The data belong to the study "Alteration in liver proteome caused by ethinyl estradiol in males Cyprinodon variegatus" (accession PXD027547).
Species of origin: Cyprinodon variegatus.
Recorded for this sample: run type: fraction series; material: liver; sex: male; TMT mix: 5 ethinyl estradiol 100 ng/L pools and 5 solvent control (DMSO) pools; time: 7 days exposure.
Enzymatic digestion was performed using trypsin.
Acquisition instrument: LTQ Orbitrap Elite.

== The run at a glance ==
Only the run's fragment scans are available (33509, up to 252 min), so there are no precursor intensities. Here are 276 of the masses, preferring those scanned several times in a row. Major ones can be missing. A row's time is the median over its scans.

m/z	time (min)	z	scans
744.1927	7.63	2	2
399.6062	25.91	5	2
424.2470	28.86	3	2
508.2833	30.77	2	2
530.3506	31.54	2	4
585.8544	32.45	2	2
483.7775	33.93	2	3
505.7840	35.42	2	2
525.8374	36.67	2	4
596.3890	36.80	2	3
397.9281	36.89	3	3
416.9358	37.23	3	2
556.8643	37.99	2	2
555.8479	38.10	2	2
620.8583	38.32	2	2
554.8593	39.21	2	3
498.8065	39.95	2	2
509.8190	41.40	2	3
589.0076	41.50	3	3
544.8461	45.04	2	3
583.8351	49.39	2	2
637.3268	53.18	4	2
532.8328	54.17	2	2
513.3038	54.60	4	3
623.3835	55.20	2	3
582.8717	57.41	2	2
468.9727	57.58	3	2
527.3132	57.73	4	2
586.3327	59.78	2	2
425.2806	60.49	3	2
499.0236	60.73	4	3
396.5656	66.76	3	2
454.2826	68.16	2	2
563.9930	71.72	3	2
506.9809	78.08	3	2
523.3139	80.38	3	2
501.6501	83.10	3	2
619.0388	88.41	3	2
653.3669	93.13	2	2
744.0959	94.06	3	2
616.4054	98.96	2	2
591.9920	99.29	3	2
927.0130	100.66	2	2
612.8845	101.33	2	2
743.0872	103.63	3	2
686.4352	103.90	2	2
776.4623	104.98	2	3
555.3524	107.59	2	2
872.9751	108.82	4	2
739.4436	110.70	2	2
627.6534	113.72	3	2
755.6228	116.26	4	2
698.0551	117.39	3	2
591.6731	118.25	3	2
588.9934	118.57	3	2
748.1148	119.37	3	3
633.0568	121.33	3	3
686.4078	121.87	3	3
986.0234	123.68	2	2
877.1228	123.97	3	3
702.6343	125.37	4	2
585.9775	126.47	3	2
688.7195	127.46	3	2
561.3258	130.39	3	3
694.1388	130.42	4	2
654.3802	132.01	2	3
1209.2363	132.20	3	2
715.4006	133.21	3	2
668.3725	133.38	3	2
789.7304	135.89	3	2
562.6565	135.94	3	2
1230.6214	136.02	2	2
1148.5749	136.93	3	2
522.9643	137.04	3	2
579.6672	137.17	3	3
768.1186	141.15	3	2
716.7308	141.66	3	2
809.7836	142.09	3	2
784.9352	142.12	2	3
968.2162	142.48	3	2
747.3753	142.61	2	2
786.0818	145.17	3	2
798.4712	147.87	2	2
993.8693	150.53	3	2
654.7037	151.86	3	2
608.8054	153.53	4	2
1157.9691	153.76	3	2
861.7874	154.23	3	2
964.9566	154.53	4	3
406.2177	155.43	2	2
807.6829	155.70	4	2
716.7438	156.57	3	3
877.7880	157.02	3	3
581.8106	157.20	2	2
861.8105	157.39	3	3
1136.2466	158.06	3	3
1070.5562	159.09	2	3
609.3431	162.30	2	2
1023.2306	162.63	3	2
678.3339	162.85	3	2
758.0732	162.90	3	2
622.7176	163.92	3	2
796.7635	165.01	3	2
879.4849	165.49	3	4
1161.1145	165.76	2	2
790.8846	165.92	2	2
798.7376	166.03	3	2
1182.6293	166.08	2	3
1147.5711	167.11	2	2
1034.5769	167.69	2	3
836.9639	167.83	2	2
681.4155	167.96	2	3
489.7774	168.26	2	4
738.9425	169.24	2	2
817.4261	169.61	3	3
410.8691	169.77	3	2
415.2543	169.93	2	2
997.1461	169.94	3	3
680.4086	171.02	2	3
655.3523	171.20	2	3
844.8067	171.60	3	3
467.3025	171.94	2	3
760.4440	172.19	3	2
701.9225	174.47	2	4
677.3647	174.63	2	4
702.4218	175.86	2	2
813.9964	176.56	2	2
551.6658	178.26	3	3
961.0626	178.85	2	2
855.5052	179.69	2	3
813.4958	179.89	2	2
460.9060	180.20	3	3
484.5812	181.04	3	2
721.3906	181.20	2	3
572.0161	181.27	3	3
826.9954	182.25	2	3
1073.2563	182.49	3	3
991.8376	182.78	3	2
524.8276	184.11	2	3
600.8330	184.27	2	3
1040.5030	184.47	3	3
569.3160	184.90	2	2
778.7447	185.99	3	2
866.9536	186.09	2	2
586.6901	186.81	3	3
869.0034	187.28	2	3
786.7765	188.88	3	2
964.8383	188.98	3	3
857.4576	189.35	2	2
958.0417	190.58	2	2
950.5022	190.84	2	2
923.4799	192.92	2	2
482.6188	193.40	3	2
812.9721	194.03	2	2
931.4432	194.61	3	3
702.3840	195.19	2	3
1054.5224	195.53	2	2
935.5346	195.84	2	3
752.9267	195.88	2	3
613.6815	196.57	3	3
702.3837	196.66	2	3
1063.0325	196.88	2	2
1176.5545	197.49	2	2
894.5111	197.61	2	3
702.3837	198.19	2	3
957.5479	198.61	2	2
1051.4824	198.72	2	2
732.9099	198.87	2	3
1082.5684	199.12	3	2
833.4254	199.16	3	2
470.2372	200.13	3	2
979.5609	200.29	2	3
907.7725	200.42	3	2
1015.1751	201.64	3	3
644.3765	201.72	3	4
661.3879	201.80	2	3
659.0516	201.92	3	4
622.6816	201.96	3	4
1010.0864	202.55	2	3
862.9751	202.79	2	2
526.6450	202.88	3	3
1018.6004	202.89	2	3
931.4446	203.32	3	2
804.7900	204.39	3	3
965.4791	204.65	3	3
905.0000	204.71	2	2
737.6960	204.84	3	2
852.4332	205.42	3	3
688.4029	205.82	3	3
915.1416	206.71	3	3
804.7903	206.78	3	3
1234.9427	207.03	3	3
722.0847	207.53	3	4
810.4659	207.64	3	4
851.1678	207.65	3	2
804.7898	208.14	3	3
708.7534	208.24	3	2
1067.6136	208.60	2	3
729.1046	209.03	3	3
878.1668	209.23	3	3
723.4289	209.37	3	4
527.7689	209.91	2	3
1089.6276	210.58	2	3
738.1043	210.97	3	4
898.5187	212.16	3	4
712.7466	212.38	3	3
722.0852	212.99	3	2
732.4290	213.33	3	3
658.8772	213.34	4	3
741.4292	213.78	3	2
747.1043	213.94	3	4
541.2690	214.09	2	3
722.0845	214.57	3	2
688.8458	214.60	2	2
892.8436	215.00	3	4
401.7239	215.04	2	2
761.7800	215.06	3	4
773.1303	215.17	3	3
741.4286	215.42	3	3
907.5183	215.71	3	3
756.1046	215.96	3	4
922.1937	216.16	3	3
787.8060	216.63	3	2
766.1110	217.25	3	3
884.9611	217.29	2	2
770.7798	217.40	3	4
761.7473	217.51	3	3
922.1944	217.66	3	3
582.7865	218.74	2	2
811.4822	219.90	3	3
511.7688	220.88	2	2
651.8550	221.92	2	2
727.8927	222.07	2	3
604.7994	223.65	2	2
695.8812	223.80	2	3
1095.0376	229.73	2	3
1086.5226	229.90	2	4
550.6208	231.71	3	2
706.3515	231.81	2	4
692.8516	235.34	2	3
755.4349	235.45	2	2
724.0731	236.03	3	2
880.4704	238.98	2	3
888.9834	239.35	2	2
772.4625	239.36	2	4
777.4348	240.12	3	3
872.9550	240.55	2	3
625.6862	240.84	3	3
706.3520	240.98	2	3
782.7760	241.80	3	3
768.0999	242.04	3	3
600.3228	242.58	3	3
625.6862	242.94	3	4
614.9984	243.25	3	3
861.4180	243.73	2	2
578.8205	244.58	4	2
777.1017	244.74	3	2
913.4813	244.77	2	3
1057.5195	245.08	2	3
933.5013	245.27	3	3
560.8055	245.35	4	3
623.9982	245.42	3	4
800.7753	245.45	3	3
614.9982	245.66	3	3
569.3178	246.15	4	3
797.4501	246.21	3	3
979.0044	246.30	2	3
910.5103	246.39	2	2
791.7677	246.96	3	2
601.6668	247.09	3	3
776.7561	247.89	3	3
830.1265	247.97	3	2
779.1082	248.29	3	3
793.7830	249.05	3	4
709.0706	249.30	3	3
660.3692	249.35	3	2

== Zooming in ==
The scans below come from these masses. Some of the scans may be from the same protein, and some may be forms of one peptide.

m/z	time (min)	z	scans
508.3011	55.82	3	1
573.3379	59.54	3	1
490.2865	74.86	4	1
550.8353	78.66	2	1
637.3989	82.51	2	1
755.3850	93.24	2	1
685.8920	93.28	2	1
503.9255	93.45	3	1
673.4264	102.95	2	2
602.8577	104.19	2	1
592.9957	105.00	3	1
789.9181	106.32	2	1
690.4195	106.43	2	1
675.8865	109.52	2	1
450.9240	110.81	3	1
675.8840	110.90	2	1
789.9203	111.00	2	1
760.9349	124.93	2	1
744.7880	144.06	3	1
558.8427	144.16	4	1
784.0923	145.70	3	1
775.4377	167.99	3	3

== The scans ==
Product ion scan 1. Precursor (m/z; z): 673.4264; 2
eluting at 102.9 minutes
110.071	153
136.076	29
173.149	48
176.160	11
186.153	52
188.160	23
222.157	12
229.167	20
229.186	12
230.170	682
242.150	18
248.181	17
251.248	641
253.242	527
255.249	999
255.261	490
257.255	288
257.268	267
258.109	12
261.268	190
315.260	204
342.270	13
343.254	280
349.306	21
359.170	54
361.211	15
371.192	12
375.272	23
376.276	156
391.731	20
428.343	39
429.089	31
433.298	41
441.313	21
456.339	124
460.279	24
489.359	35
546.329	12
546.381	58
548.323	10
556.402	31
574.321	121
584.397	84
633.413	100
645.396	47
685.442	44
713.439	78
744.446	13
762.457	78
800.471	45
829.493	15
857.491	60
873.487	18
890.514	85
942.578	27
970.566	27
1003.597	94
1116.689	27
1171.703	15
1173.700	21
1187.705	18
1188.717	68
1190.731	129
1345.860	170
Ions assigned: 376.276 y1 +K[TMT6plex] | 489.359 y2 +I | 546.381 y3 +G | 633.413 y4 +S | 762.457 y5 +E | 890.514 y6 +Q | 1003.597 y7 +L | 343.254 b1 +[TMT6plex]-L | 456.339 b2 +L | 584.397 b3 +Q | 713.439 b4 +E | 800.471 b5 +S | 857.491 b6 +G | 744.446 y5-H2O | 873.487 y6-NH3 | 315.260 a1 | 428.343 a2 | 556.402 a3 | 685.442 a4 | 829.493 a6 | 371.192 int. LQE | 230.170 cleaved tag
Candidate: [TMT6plex]-LLQESGIK[TMT6plex]
Est. probability: 0.99
Protein: PurE domain-containing protein (A0A3Q2CUQ0)

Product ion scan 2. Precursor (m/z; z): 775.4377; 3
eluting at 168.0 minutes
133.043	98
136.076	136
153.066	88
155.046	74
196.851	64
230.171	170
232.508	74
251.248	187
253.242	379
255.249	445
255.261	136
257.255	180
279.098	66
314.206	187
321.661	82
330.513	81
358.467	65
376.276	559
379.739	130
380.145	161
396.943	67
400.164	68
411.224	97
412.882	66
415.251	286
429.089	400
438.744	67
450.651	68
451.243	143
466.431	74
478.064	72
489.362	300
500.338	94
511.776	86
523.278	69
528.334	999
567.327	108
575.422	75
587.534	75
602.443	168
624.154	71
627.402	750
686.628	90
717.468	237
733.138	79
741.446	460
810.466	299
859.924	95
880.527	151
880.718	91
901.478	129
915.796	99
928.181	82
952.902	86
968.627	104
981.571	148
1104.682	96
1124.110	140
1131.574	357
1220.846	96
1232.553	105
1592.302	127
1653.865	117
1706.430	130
Ions assigned: 376.276 y1 +K[TMT6plex] | 489.362 y2 +I | 602.443 y3 +L | 717.468 y4 +D | 880.527 y5 +Y | 981.571 y6 +T | 415.251 b2 +[TMT6plex]-NA | 528.334 b3 +L | 627.402 b4 +V | 741.446 b5 +N | 901.478 b6 +C[Carbamidomethyl] | 1131.574 b8 +TE | 500.338 a3 | 279.098 int. YD | 314.206 int. LVT | 380.145 int. TYD | 133.043 Imm-C(cam) | 136.076 Imm-Y | 230.171 cleaved tag
Candidate: [TMT6plex]-NALVNC[Carbamidomethyl]TELVTYDLIK[TMT6plex]
Est. probability: 0.99
Protein: Dicarboxylate carrier UCP2 (A0A3Q2DR56)

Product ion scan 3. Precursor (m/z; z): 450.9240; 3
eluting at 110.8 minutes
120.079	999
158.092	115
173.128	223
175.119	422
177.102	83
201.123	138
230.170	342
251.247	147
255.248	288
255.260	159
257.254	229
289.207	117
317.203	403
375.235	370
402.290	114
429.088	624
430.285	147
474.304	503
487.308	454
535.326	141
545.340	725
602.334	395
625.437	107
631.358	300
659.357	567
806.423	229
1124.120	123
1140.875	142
Ions assigned: 175.119 y1 +R | 375.235 y3 +TV | 474.304 y4 +V | 545.340 y5 +A | 317.203 b1 +[TMT6plex]-S | 430.285 b2 +I | 487.308 b3 +G | 602.334 b4 +N[Deamidated] | 659.357 b5 +G | 806.423 b6 +F | 158.092 y1-NH3 | 289.207 a1 | 402.290 a2 | 631.358 a5 | 173.128 int. VT-CO | 201.123 int. VT | 120.079 Imm-F | 230.170 cleaved tag
Candidate: [TMT6plex]-SIGN[Deamidated]GFAVTVR
Est. probability: 0.99
Protein: Solute carrier family 25 member 3 (A0A3Q2DGA7)

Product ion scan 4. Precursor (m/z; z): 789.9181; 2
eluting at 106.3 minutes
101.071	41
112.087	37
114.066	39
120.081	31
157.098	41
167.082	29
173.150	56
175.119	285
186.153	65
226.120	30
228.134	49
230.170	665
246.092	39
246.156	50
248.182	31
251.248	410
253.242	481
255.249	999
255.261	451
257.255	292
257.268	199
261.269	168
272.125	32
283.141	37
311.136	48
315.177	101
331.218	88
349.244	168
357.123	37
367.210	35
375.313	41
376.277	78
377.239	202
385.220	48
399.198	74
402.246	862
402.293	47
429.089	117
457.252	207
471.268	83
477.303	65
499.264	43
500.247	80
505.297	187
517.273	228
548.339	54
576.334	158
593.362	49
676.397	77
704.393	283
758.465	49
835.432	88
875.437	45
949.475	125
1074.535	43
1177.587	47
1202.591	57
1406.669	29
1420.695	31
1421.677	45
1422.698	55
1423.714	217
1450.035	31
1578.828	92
Ions assigned: 175.119 y1 +R | 246.156 y2 +A | 402.246 y4 +GV | 517.273 y5 +N[Deamidated] | 875.437 y8 +MNL | 1074.535 y10 +AQ | 1202.591 y11 +Q | 377.239 b1 +[TMT6plex]-F | 505.297 b2 +Q | 576.334 b3 +A | 704.393 b4 +Q | 835.432 b5 +M | 949.475 b6 +N | 1177.587 b8 +LN[Deamidated] | 385.220 y4-NH3 | 500.247 y5-NH3 | 349.244 a1 | 477.303 a2 | 548.339 a3 | 676.397 a4 | 1578.828 parent | 228.134 int. GVA | 272.125 int. N[Deamidated]GV | 101.071 Imm-Q | 112.087 Imm-R-NH3 | 120.081 Imm-F | 230.170 cleaved tag
Candidate: [TMT6plex]-FQAQMNLN[Deamidated]GVAR
Est. probability: 0.99
Protein: Dicarboxylate carrier UCP2 (A0A3Q2DR56)

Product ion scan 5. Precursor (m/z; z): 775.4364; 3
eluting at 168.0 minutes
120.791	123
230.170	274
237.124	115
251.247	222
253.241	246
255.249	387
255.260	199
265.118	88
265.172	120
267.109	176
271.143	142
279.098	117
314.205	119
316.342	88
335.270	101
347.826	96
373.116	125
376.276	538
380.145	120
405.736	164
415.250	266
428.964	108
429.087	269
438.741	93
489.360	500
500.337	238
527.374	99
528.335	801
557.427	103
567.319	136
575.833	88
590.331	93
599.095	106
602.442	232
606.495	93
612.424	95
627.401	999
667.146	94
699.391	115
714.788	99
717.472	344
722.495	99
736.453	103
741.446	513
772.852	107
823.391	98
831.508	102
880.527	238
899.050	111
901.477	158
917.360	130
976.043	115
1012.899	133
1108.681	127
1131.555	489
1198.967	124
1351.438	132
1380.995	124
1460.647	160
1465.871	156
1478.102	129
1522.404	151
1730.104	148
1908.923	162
The same precursor as scan 2 and at about the same time. The peaks in common include that scan's b4, b5, b6, y1, y2, y3, y4 and y5.
Ions assigned: 376.276 y1 +K[TMT6plex] | 489.360 y2 +I | 602.442 y3 +L | 717.472 y4 +D | 880.527 y5 +Y | 415.250 b2 +[TMT6plex]-NA | 528.335 b3 +L | 627.401 b4 +V | 741.446 b5 +N | 901.477 b6 +C[Carbamidomethyl] | 500.337 a3 | 237.124 int. TY-CO | 265.118 int. TY | 279.098 int. YD | 314.205 int. LVT | 380.145 int. TYD | 230.170 cleaved tag
Candidate: [TMT6plex]-NALVNC[Carbamidomethyl]TELVTYDLIK[TMT6plex]
Est. probability: 0.99
Protein: Dicarboxylate carrier UCP2 (A0A3Q2DR56)

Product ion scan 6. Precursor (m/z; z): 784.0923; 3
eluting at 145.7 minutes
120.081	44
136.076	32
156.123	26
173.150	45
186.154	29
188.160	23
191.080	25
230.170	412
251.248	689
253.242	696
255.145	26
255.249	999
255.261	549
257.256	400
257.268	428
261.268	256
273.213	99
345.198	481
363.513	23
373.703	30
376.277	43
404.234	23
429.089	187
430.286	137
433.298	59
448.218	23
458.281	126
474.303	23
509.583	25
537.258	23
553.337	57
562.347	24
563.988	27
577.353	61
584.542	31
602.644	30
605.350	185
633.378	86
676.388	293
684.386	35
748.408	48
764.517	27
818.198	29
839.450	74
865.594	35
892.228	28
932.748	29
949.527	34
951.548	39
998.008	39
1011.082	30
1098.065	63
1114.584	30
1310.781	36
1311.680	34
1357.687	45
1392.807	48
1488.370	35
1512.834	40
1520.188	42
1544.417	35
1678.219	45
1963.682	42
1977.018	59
Ions assigned: 376.277 y1 +K[TMT6plex] | 433.298 y2 +G | 633.378 y4 +AE | 748.408 y5 +D | 553.337 y6 2+ +K[TMT6plex] | 345.198 b1 +[TMT6plex]-D | 458.281 b2 +I | 605.350 b3 +F | 676.388 b4 +A | 839.450 b5 +Y | 430.286 a2 | 577.353 a3 | 120.081 Imm-F | 136.076 Imm-Y | 230.170 cleaved tag
Candidate: [TMT6plex]-DIFAYFSGDK[TMT6plex]DAEGK[TMT6plex]
Est. probability: 0.99
Protein: Thioredoxin domain-containing protein 17 (A0A3Q2EDQ0)

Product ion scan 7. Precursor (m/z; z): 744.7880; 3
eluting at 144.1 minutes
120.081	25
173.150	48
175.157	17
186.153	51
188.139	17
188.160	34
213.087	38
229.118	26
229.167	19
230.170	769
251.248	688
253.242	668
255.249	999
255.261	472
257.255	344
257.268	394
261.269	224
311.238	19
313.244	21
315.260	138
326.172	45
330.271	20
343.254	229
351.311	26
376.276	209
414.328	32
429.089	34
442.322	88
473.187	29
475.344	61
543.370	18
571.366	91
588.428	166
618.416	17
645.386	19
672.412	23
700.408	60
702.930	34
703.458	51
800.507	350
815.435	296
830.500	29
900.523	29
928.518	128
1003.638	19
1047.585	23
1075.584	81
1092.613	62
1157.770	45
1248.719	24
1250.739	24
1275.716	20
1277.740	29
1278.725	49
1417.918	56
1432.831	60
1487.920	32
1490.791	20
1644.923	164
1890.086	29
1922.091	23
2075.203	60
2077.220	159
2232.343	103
Ions assigned: 376.276 y1 +K[TMT6plex] | 475.344 y2 +V | 588.428 y3 +L | 703.458 y4 +D | 800.507 y5 +P | 1157.770 y6 +K[TMT6plex] | 1417.918 y8 +LF | 1890.086 y12 | 343.254 b1 +[TMT6plex]-L | 442.322 b2 +V | 571.366 b3 +E | 700.408 b4 +E | 815.435 b5 +D | 928.518 b6 +L | 1075.584 b7 +F | 1644.923 b10 +K[TMT6plex]PD | 315.260 a1 | 414.328 a2 | 543.370 a3 | 672.412 a4 | 900.523 a6 | 2232.343 parent | 326.172 int. PDL | 473.187 int. VEED | 618.416 int. LFK[TMT6plex] | 120.081 Imm-F | 230.170 cleaved tag
Candidate: [TMT6plex]-LVEEDLFK[TMT6plex]PDLVK[TMT6plex]
Est. probability: 0.99
Protein: Thioredoxin domain-containing protein 17 (A0A3Q2EDQ0)

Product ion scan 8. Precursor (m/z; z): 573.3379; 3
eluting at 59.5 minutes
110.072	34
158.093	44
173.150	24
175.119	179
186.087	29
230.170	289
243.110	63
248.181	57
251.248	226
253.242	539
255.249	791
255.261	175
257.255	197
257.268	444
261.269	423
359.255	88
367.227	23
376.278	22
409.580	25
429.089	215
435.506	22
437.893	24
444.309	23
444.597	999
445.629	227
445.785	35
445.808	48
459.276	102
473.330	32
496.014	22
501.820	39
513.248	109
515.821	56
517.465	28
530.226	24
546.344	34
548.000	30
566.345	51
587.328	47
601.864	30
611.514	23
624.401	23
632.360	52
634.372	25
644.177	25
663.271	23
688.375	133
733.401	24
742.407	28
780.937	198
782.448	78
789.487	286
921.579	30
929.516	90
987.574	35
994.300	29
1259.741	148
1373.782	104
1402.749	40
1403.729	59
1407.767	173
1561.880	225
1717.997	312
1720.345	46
Ions assigned: 175.119 y1 +R | 587.328 y6 | 688.375 y7 +T | 929.516 y9 +QI | 789.487 b3 +[TMT6plex]-SK[TMT6plex]D | 515.821 b5 2+ +QI | 566.345 b6 2+ +T | 601.864 b7 2+ +A | 1259.741 b8 +G | 1373.782 b9 +N | 158.093 y1-NH3 | 1717.997 parent | 230.170 cleaved tag
Candidate: [TMT6plex]-SK[TMT6plex]DQITAGNAVR
Est. probability: 0.99
Protein: PurE domain-containing protein (A0A3Q2CUQ0)

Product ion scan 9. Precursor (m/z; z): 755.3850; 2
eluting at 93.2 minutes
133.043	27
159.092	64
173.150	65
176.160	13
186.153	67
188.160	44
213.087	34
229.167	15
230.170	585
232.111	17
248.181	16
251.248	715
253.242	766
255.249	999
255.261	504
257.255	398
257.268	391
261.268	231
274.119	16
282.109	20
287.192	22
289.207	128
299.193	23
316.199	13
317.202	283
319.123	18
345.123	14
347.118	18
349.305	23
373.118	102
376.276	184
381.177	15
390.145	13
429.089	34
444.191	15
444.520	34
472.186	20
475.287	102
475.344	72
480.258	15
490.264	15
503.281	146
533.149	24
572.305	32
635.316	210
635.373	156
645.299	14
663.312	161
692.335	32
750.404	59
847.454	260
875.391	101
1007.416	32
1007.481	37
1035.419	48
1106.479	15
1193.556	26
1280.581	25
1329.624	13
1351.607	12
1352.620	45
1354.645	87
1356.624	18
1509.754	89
Ions assigned: 376.276 y1 +K[TMT6plex] | 475.344 y2 +V | 635.373 y3 +C[Carbamidomethyl] | 750.404 y4 +D | 847.454 y5 +P | 1007.481 y6 +C[Carbamidomethyl] | 1193.556 y7 +W | 317.202 b1 +[TMT6plex]-S | 503.281 b2 +W | 663.312 b3 +C[Carbamidomethyl] | 875.391 b5 +PD | 1035.419 b6 +C[Carbamidomethyl] | 645.299 b3-H2O | 289.207 a1 | 475.287 a2 | 635.316 a3 | 1509.754 parent | 373.118 int. C[Carbamidomethyl]PD | 472.186 int. PDC[Carbamidomethyl]V | 533.149 int. C[Carbamidomethyl]PDC[Carbamidomethyl] | 133.043 Imm-C(cam) | 159.092 Imm-W | 230.170 cleaved tag
Candidate: [TMT6plex]-SWC[Carbamidomethyl]PDC[Carbamidomethyl]VK[TMT6plex]
Est. probability: 0.99
Protein: Thioredoxin domain-containing protein 17 (A0A3Q2EDQ0)

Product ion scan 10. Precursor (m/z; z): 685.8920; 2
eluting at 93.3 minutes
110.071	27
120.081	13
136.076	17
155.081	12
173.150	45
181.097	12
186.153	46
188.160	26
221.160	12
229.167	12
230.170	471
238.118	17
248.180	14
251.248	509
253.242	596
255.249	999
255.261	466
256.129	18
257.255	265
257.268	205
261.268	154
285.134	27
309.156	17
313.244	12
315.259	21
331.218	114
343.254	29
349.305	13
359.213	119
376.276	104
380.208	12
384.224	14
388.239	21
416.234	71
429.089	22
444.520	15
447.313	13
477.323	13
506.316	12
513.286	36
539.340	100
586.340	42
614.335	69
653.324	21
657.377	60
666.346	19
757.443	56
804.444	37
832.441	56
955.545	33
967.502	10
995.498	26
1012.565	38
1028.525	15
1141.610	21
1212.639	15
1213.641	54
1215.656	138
Ions assigned: 376.276 y1 +K[TMT6plex] | 539.340 y2 +Y | 757.443 y4 +AF | 955.545 y6 +PT | 1012.565 y7 +G | 359.213 b1 +[TMT6plex]-E | 416.234 b2 +G | 513.286 b3 +P | 614.335 b4 +T | 832.441 b6 +AF | 995.498 b7 +Y | 331.218 a1 | 388.239 a2 | 586.340 a4 | 804.444 a6 | 967.502 a7 | 120.081 Imm-F | 136.076 Imm-Y | 230.170 cleaved tag
Candidate: [TMT6plex]-EGPTAFYK[TMT6plex]
Est. probability: 0.99
Protein: Dicarboxylate carrier UCP2 (A0A3Q2DR56)

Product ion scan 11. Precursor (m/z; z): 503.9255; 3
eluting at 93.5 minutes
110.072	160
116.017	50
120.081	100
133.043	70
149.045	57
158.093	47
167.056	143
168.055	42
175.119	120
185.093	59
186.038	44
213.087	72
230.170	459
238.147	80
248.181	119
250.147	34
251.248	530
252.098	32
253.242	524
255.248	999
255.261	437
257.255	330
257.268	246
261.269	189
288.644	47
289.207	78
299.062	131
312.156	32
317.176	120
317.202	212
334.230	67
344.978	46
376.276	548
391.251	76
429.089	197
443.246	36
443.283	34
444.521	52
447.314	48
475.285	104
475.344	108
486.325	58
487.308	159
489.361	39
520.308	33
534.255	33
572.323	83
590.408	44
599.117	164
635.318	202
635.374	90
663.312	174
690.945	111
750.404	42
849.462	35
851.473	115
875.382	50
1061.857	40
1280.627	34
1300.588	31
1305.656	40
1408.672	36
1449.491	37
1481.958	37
The same neutral mass as scan 9, in a different charge state and at about the same time. The peaks in common include that scan's b1, b3, y1, y2, y3 and y4.
Ions assigned: 376.276 y1 +K[TMT6plex] | 475.344 y2 +V | 635.374 y3 +C[Carbamidomethyl] | 750.404 y4 +D | 317.202 b1 +[TMT6plex]-S | 663.312 b3 +WC[Carbamidomethyl] | 289.207 a1 | 475.285 a2 | 635.318 a3 | 133.043 Imm-C(cam) | 230.170 cleaved tag
Candidate: [TMT6plex]-SWC[Carbamidomethyl]PDC[Carbamidomethyl]VK[TMT6plex]
Est. probability: 0.99
Protein: Thioredoxin domain-containing protein 17 (A0A3Q2EDQ0)

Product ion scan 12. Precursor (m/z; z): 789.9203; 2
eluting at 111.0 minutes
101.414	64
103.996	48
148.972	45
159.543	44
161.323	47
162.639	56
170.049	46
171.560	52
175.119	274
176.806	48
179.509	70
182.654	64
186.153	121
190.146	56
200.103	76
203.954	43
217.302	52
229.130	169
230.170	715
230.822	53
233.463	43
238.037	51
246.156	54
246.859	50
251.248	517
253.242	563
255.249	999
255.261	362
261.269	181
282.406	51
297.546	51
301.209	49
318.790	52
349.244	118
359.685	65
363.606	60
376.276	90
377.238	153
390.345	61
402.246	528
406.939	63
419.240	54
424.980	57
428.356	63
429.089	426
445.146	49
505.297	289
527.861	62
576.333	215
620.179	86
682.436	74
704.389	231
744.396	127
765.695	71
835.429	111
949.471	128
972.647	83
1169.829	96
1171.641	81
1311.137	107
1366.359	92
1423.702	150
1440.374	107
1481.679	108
Same precursor as scan 4, but 5 min later. The peaks in common include scan 4's b2, b3, b4, b5, b6, y1, y2 and y4.
Ions assigned: 175.119 y1 +R | 246.156 y2 +A | 402.246 y4 +GV | 744.396 y7 +NLN[Deamidated] | 377.238 b1 +[TMT6plex]-F | 505.297 b2 +Q | 576.333 b3 +A | 704.389 b4 +Q | 835.429 b5 +M | 949.471 b6 +N | 229.130 y2-NH3 | 349.244 a1 | 230.170 cleaved tag
Candidate: [TMT6plex]-FQAQMNLN[Deamidated]GVAR
Est. probability: 0.90
Protein: Dicarboxylate carrier UCP2 (A0A3Q2DR56)

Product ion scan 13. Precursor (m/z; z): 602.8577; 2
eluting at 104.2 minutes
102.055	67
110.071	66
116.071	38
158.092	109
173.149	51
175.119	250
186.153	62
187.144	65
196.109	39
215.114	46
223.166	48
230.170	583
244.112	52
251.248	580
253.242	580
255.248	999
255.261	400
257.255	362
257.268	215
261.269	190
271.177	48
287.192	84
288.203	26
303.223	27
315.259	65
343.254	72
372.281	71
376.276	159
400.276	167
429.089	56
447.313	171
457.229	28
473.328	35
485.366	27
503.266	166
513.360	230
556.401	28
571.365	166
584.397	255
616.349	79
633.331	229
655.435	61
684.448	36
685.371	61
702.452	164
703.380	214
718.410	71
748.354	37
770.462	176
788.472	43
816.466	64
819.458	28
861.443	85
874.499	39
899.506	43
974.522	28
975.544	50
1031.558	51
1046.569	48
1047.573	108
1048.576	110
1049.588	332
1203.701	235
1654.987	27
Ions assigned: 175.119 y1 +R | 288.203 y2 +L | 702.452 y6 | 874.499 y8 +GD | 503.266 b3 +[TMT6plex]-TGD | 616.349 b4 +L | 703.380 b5 +S | 816.466 b6 +L | 158.092 y1-NH3 | 271.177 y2-NH3 | 685.371 b5-H2O | 899.506 b7-H2O | 303.223 a1 | 788.472 a6 | 230.170 cleaved tag
Candidate: [TMT6plex]-TGDLSLTLR
Est. probability: 0.99
Protein: Immunoglobulin-like beta-sandwich domain-containing protein (A0A3Q2DMU2)
Looks chimeric with: [TMT6plex]-ILDLGSGSGR/2 at m/z 602.35, with 571.365 b3 | 633.331 y7 | 684.448 b4 | 748.354 y8 | 861.443 y9

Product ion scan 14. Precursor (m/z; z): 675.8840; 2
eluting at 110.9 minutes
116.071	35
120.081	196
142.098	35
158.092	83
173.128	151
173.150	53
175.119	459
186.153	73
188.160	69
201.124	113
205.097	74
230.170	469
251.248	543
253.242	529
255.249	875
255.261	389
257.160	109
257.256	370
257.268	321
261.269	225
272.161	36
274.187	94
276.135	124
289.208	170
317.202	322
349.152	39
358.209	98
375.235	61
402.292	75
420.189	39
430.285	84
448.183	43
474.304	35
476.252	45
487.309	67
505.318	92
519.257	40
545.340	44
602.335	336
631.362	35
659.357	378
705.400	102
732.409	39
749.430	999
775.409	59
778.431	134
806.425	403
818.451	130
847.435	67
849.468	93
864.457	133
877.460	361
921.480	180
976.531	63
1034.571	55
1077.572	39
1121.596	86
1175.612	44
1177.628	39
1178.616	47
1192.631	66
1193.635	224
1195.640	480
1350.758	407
The same neutral mass as scan 3, at another charge and at about the same time. The peaks in common include scan 3's b3, b4, b5, b6, y1, y3, y4 and y5.
Ions assigned: 175.119 y1 +R | 274.187 y2 +V | 375.235 y3 +T | 474.304 y4 +V | 545.340 y5 +A | 749.430 y7 +GF | 864.457 y8 +N[Deamidated] | 921.480 y9 +G | 1034.571 y10 +I | 317.202 b1 +[TMT6plex]-S | 430.285 b2 +I | 487.309 b3 +G | 602.335 b4 +N[Deamidated] | 659.357 b5 +G | 806.425 b6 +F | 877.460 b7 +A | 976.531 b8 +V | 1077.572 b9 +T | 158.092 y1-NH3 | 257.160 y2-NH3 | 358.209 y3-NH3 | 732.409 y7-NH3 | 847.435 y8-NH3 | 289.208 a1 | 402.292 a2 | 631.362 a5 | 778.431 a6 | 849.468 a7 | 1350.758 parent | 173.128 int. VT-CO | 201.124 int. VT | 205.097 int. GF | 272.161 int. AVT | 276.135 int. GFA | 120.081 Imm-F | 230.170 cleaved tag
Candidate: [TMT6plex]-SIGN[Deamidated]GFAVTVR
Est. probability: 0.99
Protein: Solute carrier family 25 member 3 (A0A3Q2DGA7)

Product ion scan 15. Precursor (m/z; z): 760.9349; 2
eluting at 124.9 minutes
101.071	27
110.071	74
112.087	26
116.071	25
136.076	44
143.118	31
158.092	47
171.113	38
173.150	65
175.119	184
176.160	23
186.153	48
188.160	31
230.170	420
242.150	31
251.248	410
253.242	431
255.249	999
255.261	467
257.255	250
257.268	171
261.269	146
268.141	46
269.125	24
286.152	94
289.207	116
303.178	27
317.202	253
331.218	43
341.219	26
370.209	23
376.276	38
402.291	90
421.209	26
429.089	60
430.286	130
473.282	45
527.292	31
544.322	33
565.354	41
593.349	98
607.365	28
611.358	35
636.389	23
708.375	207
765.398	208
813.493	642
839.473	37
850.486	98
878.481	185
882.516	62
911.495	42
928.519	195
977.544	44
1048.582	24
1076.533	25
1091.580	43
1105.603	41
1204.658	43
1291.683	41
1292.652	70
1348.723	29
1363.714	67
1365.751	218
Ions assigned: 175.119 y1 +R | 303.178 y2 +Q | 473.282 y4 +GL | 544.322 y5 +A | 813.493 y8 +GLV | 928.519 y9 +N[Deamidated] | 1091.580 y10 +Y | 1204.658 y11 +L | 317.202 b1 +[TMT6plex]-S | 430.286 b2 +L | 593.349 b3 +Y | 708.375 b4 +N[Deamidated] | 765.398 b5 +G | 878.481 b6 +L | 977.544 b7 +V | 1048.582 b8 +A | 1105.603 b9 +G | 158.092 y1-NH3 | 286.152 y2-NH3 | 527.292 y5-NH3 | 911.495 y9-NH3 | 289.207 a1 | 402.291 a2 | 565.354 a3 | 850.486 a6 | 242.150 int. AGL | 341.219 int. GLVA | 370.209 int. AGLQ | 101.071 Imm-Q | 112.087 Imm-R-NH3 | 136.076 Imm-Y | 230.170 cleaved tag
Candidate: [TMT6plex]-SLYN[Deamidated]GLVAGLQR
Est. probability: 0.99
Protein: Dicarboxylate carrier UCP2 (A0A3Q2DR56)

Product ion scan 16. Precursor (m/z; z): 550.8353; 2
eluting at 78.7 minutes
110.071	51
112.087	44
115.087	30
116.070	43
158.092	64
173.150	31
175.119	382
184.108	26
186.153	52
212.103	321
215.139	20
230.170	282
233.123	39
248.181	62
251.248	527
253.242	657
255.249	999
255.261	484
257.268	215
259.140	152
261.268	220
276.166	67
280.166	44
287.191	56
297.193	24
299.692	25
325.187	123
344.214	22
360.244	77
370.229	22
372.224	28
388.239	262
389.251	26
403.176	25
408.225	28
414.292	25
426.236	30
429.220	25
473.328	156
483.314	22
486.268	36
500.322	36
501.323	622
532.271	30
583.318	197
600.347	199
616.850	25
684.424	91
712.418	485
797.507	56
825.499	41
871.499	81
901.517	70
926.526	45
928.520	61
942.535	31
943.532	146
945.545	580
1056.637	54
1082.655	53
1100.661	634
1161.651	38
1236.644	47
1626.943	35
Ions assigned: 175.119 y1 +R | 276.166 y2 +T | 389.251 y3 +I | 600.347 y5 +PN | 287.191 b1 +[TMT6plex]-G | 388.239 b2 +T | 501.323 b3 +L | 712.418 b5 +PN | 825.499 b6 +I | 158.092 y1-NH3 | 259.140 y2-NH3 | 372.224 y3-NH3 | 486.268 y4-NH3 | 583.318 y5-NH3 | 370.229 b2-H2O | 483.314 b3-H2O | 360.244 a2 | 473.328 a3 | 684.424 a5 | 797.507 a6 | 1100.661 parent | 325.187 int. LPN | 426.236 int. TLPN | 112.087 Imm-R-NH3 | 230.170 cleaved tag
Candidate: [TMT6plex]-GTLPNITR
Est. probability: 0.99
Protein: Dicarboxylate carrier UCP2 (A0A3Q2DR56)

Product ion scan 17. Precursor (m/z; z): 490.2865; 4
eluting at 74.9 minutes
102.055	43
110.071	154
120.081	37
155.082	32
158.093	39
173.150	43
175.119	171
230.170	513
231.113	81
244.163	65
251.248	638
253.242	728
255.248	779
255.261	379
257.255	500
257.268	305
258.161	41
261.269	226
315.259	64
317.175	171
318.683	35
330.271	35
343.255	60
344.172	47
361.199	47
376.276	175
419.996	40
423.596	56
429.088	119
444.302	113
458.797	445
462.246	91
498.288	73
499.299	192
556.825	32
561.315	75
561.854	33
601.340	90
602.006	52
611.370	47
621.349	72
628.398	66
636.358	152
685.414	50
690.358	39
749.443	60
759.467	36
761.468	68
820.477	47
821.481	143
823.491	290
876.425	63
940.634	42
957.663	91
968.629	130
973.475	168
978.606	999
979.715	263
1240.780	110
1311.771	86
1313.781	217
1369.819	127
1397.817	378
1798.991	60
Ions assigned: 175.119 y1 +R | 361.199 y2 +W | 462.246 y3 +T | 561.315 y4 +V | 690.358 y5 +E | 876.425 y7 +GE | 973.475 y8 +P | 258.161 b2 2+ +[TMT6plex]-RE | 628.398 b3 +L | 423.596 b7 3+ | 1397.817 b8 +E | 158.093 y1-NH3 | 344.172 y2-NH3 | 498.288 b2-NH3 | 611.370 b3-NH3 | 968.629 b4-NH3 | 561.854 b6-NH3 2+ | 1369.819 a8 | 102.055 Imm-E | 230.170 cleaved tag
Candidate: [TMT6plex]-RELK[TMT6plex]PGEEVTWR
Est. probability: 0.90
Protein: NADH dehydrogenase [ubiquinone] 1 beta subcomplex subunit 1 (A0A3Q2DP34)

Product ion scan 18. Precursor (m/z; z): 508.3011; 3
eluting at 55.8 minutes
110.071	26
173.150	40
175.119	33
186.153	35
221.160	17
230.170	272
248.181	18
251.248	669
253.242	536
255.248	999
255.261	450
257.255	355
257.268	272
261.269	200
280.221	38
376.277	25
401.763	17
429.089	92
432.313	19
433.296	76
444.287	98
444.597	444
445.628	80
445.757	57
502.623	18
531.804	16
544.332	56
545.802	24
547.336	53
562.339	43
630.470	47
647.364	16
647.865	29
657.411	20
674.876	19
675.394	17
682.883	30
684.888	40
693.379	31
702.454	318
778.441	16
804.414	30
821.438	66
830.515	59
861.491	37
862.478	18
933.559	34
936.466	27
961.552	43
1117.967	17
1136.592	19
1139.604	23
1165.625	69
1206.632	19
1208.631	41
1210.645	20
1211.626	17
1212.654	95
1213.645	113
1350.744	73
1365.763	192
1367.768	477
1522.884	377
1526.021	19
Ions assigned: 376.277 y1 +K[TMT6plex] | 433.296 y2 +G | 562.339 y3 +E | 693.379 y4 +M | 821.438 y5 +Q | 936.466 y6 +D | 702.454 b2 +[TMT6plex]-K[TMT6plex]D | 830.515 b3 +Q | 961.552 b4 +M | 545.802 b5 2+ +E | 544.332 y3-H2O | 804.414 y5-NH3 | 933.559 a4 | 502.623 parent-NH3 3+ | 1522.884 parent | 230.170 cleaved tag
Candidate: [TMT6plex]-K[TMT6plex]DQMEGK[TMT6plex]
Est. probability: 0.90
Protein: PurE domain-containing protein (A0A3Q2CUQ0)

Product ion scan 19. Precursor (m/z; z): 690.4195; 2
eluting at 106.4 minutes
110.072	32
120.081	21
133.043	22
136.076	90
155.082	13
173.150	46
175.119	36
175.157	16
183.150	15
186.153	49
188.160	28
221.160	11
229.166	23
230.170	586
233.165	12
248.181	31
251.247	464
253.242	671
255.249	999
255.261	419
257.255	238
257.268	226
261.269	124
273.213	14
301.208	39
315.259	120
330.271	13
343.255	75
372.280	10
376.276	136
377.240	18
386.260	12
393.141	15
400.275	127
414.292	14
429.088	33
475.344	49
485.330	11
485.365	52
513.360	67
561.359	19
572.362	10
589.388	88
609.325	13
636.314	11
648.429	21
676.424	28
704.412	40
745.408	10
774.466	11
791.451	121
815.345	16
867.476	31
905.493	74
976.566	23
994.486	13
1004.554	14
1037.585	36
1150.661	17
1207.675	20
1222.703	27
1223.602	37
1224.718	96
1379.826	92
Ions assigned: 376.276 y1 +K[TMT6plex] | 475.344 y2 +V | 589.388 y3 +N | 704.412 y4 +D | 867.476 y5 +Y | 1037.585 y7 +GL | 343.255 b1 +[TMT6plex]-I | 400.275 b2 +G | 513.360 b3 +L | 676.424 b4 +Y | 791.451 b5 +D | 905.493 b6 +N | 1004.554 b7 +V | 572.362 y3-NH3 | 315.259 a1 | 372.280 a2 | 485.365 a3 | 648.429 a4 | 976.566 a7 | 1379.826 parent | 136.076 Imm-Y | 230.170 cleaved tag
Candidate: [TMT6plex]-IGLYDNVK[TMT6plex]
Est. probability: 0.99
Protein: Dicarboxylate carrier UCP2 (A0A3Q2DR56)

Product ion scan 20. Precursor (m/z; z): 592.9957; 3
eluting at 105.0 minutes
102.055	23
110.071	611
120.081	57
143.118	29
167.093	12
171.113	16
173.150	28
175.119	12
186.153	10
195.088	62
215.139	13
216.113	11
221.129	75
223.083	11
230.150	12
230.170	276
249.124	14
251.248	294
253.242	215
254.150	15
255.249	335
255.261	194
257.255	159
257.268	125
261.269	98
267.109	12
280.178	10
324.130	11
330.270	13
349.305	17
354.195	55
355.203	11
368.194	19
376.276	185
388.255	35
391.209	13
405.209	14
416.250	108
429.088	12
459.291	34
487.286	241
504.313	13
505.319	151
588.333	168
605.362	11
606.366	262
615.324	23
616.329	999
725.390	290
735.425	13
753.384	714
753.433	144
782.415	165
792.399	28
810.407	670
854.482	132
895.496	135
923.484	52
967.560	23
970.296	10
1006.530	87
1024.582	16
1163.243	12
Ions assigned: 376.276 y1 +K[TMT6plex] | 505.319 y2 +E | 606.366 y3 +T | 753.433 y4 +F | 854.482 y5 +T | 967.560 y6 +L | 1024.582 y7 +G | 416.250 b1 +[TMT6plex]-W | 487.286 b2 +A | 616.329 b3 +E | 753.384 b4 +H | 810.407 b5 +G | 923.484 b6 +L | 735.425 y4-H2O | 368.194 b4-H2O 2+ | 792.399 b5-H2O | 1006.530 b7-H2O | 388.255 a1 | 459.291 a2 | 588.333 a3 | 725.390 a4 | 782.415 a5 | 895.496 a6 | 143.118 int. GL-CO | 167.093 int. HG-CO | 171.113 int. GL | 195.088 int. HG | 215.139 int. LT | 221.129 int. TF-CO | 249.124 int. TF | 267.109 int. EH | 324.130 int. EHG | 102.055 Imm-E | 110.071 Imm-H | 120.081 Imm-F | 230.170 cleaved tag
Candidate: [TMT6plex]-WAEHGLTFTEK[TMT6plex]
Est. probability: 0.99
Protein: Non-selective voltage-gated ion channel VDAC1 (A0A3Q2CZ33)

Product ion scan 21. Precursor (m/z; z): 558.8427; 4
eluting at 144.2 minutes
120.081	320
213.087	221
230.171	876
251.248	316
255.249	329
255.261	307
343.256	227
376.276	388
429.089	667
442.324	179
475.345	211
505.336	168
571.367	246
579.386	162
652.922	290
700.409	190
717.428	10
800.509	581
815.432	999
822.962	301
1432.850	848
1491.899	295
The same neutral mass as scan 7, at another charge and at about the same time. Shared peaks include that scan's b1, b2, b3, b4, b5, y1, y2 and y5.
Ions assigned: 376.276 y1 +K[TMT6plex] | 475.345 y2 +V | 800.509 y5 +PDL | 579.386 y6 2+ +K[TMT6plex] | 652.922 y7 2+ +F | 343.256 b1 +[TMT6plex]-L | 442.324 b2 +V | 571.367 b3 +E | 700.409 b4 +E | 815.432 b5 +D | 1432.850 b8 +LFK[TMT6plex] | 822.962 b10 2+ +PD | 213.087 int. PD | 505.336 int. FK[TMT6plex] | 120.081 Imm-F | 230.171 cleaved tag
Candidate: [TMT6plex]-LVEEDLFK[TMT6plex]PDLVK[TMT6plex]
Est. probability: 0.99
Protein: Thioredoxin domain-containing protein 17 (A0A3Q2EDQ0)

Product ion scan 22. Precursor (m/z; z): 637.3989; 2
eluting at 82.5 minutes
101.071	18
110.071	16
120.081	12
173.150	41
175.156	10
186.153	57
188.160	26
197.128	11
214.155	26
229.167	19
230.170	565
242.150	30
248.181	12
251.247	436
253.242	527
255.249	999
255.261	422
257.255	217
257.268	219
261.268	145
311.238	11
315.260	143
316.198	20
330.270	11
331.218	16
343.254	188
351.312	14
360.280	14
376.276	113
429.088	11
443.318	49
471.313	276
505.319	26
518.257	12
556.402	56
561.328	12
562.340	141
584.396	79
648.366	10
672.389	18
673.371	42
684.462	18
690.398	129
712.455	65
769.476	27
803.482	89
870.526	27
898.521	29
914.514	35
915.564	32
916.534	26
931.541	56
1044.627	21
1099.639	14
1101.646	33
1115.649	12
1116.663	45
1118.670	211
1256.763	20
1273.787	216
Ions assigned: 376.276 y1 +K[TMT6plex] | 505.319 y2 +E | 562.340 y3 +G | 690.398 y4 +Q | 803.482 y5 +I | 931.541 y6 +Q | 343.254 b1 +[TMT6plex]-L | 471.313 b2 +Q | 584.396 b3 +I | 712.455 b4 +Q | 769.476 b5 +G | 898.521 b6 +E | 672.389 y4-H2O | 673.371 y4-NH3 | 914.514 y6-NH3 | 315.260 a1 | 443.318 a2 | 556.402 a3 | 684.462 a4 | 870.526 a6 | 1273.787 parent | 101.071 Imm-Q | 230.170 cleaved tag
Candidate: [TMT6plex]-LQIQGEK[TMT6plex]
Est. probability: 0.99
Protein: Dicarboxylate carrier UCP2 (A0A3Q2DR56)

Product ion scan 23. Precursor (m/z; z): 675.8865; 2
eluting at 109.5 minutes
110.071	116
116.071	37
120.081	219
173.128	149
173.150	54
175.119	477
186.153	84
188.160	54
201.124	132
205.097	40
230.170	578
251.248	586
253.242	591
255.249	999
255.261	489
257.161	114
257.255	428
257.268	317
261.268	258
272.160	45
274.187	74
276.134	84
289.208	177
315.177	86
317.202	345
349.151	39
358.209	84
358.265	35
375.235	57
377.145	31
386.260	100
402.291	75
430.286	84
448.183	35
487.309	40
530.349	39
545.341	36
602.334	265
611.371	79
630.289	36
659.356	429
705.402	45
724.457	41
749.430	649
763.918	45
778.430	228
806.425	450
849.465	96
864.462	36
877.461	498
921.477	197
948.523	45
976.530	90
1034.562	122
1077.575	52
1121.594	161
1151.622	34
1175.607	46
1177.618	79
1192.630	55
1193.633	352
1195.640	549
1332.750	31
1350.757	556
Same precursor as scan 14. Shared peaks include that scan's y1, y2, y3, y5, y7, y8, y9 and y10.
Ions assigned: 175.119 y1 +R | 274.187 y2 +V | 375.235 y3 +T | 545.341 y5 +AV | 749.430 y7 +GF | 864.462 y8 +N[Deamidated] | 921.477 y9 +G | 1034.562 y10 +I | 317.202 b1 +[TMT6plex]-S | 430.286 b2 +I | 487.309 b3 +G | 602.334 b4 +N[Deamidated] | 659.356 b5 +G | 806.425 b6 +F | 877.461 b7 +A | 976.530 b8 +V | 1077.575 b9 +T | 257.161 y2-NH3 | 358.209 y3-NH3 | 289.208 a1 | 402.291 a2 | 778.430 a6 | 849.465 a7 | 1350.757 parent | 272.160 int. AVT | 276.134 int. GFA | 377.145 int. GN[Deamidated]GF | 120.081 Imm-F | 230.170 cleaved tag
Candidate: [TMT6plex]-SIGN[Deamidated]GFAVTVR
Est. probability: 0.99
Protein: Solute carrier family 25 member 3 (A0A3Q2DGA7)

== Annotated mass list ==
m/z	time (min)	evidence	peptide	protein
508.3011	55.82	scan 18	[TMT6plex]-K[TMT6plex]DQMEGK[TMT6plex]	PurE domain-containing protein (A0A3Q2CUQ0)
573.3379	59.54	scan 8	[TMT6plex]-SK[TMT6plex]DQITAGNAVR	PurE domain-containing protein (A0A3Q2CUQ0)
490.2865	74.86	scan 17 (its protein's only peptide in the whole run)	[TMT6plex]-RELK[TMT6plex]PGEEVTWR	NADH dehydrogenase [ubiquinone] 1 beta subcomplex subunit 1 (A0A3Q2DP34) (rests on one peptide)
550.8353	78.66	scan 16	[TMT6plex]-GTLPNITR	Dicarboxylate carrier UCP2 (A0A3Q2DR56)
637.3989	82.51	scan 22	[TMT6plex]-LQIQGEK[TMT6plex]	Dicarboxylate carrier UCP2 (A0A3Q2DR56)
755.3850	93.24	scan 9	[TMT6plex]-SWC[Carbamidomethyl]PDC[Carbamidomethyl]VK[TMT6plex]	Thioredoxin domain-containing protein 17 (A0A3Q2EDQ0)
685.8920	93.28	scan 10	[TMT6plex]-EGPTAFYK[TMT6plex]	Dicarboxylate carrier UCP2 (A0A3Q2DR56)
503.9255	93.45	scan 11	[TMT6plex]-SWC[Carbamidomethyl]PDC[Carbamidomethyl]VK[TMT6plex]	Thioredoxin domain-containing protein 17 (A0A3Q2EDQ0)
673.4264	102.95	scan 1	[TMT6plex]-LLQESGIK[TMT6plex]	PurE domain-containing protein (A0A3Q2CUQ0)
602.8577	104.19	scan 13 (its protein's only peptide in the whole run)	[TMT6plex]-TGDLSLTLR	Immunoglobulin-like beta-sandwich domain-containing protein (A0A3Q2DMU2) (rests on one peptide)
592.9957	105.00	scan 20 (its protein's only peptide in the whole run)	[TMT6plex]-WAEHGLTFTEK[TMT6plex]	Non-selective voltage-gated ion channel VDAC1 (A0A3Q2CZ33) (rests on one peptide)
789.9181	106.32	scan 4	[TMT6plex]-FQAQMNLN[Deamidated]GVAR	Dicarboxylate carrier UCP2 (A0A3Q2DR56)
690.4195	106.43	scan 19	[TMT6plex]-IGLYDNVK[TMT6plex]	Dicarboxylate carrier UCP2 (A0A3Q2DR56)
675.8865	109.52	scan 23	[TMT6plex]-SIGN[Deamidated]GFAVTVR	Solute carrier family 25 member 3 (A0A3Q2DGA7)
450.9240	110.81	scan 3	[TMT6plex]-SIGN[Deamidated]GFAVTVR	Solute carrier family 25 member 3 (A0A3Q2DGA7)
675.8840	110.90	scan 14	[TMT6plex]-SIGN[Deamidated]GFAVTVR	Solute carrier family 25 member 3 (A0A3Q2DGA7)
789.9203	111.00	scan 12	[TMT6plex]-FQAQMNLN[Deamidated]GVAR	Dicarboxylate carrier UCP2 (A0A3Q2DR56)
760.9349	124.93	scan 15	[TMT6plex]-SLYN[Deamidated]GLVAGLQR	Dicarboxylate carrier UCP2 (A0A3Q2DR56)
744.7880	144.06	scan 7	[TMT6plex]-LVEEDLFK[TMT6plex]PDLVK[TMT6plex]	Thioredoxin domain-containing protein 17 (A0A3Q2EDQ0)
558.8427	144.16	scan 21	[TMT6plex]-LVEEDLFK[TMT6plex]PDLVK[TMT6plex]	Thioredoxin domain-containing protein 17 (A0A3Q2EDQ0)
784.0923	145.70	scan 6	[TMT6plex]-DIFAYFSGDK[TMT6plex]DAEGK[TMT6plex]	Thioredoxin domain-containing protein 17 (A0A3Q2EDQ0)
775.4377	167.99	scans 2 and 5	[TMT6plex]-NALVNC[Carbamidomethyl]TELVTYDLIK[TMT6plex]	Dicarboxylate carrier UCP2 (A0A3Q2DR56)

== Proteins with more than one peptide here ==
- Scans 1, 8 and 18: 3 peptides of PurE domain-containing protein (A0A3Q2CUQ0). These scans cover residues 637-655 and 669-676 of its 1027 residues.
- Scans 2, 4, 5, 10, 12, 15, 16, 19 and 22: 7 peptides of Dicarboxylate carrier UCP2 (A0A3Q2DR56). These scans cover residues 41-47, 73-84, 93-100, 140-151, 175-198 and 261-268 of its 305 residues.
- Scans 6, 7, 9, 11 and 21: 3 peptides of Thioredoxin domain-containing protein 17 (A0A3Q2EDQ0). These scans cover residues 26-48 and 105-117 of its 123 residues.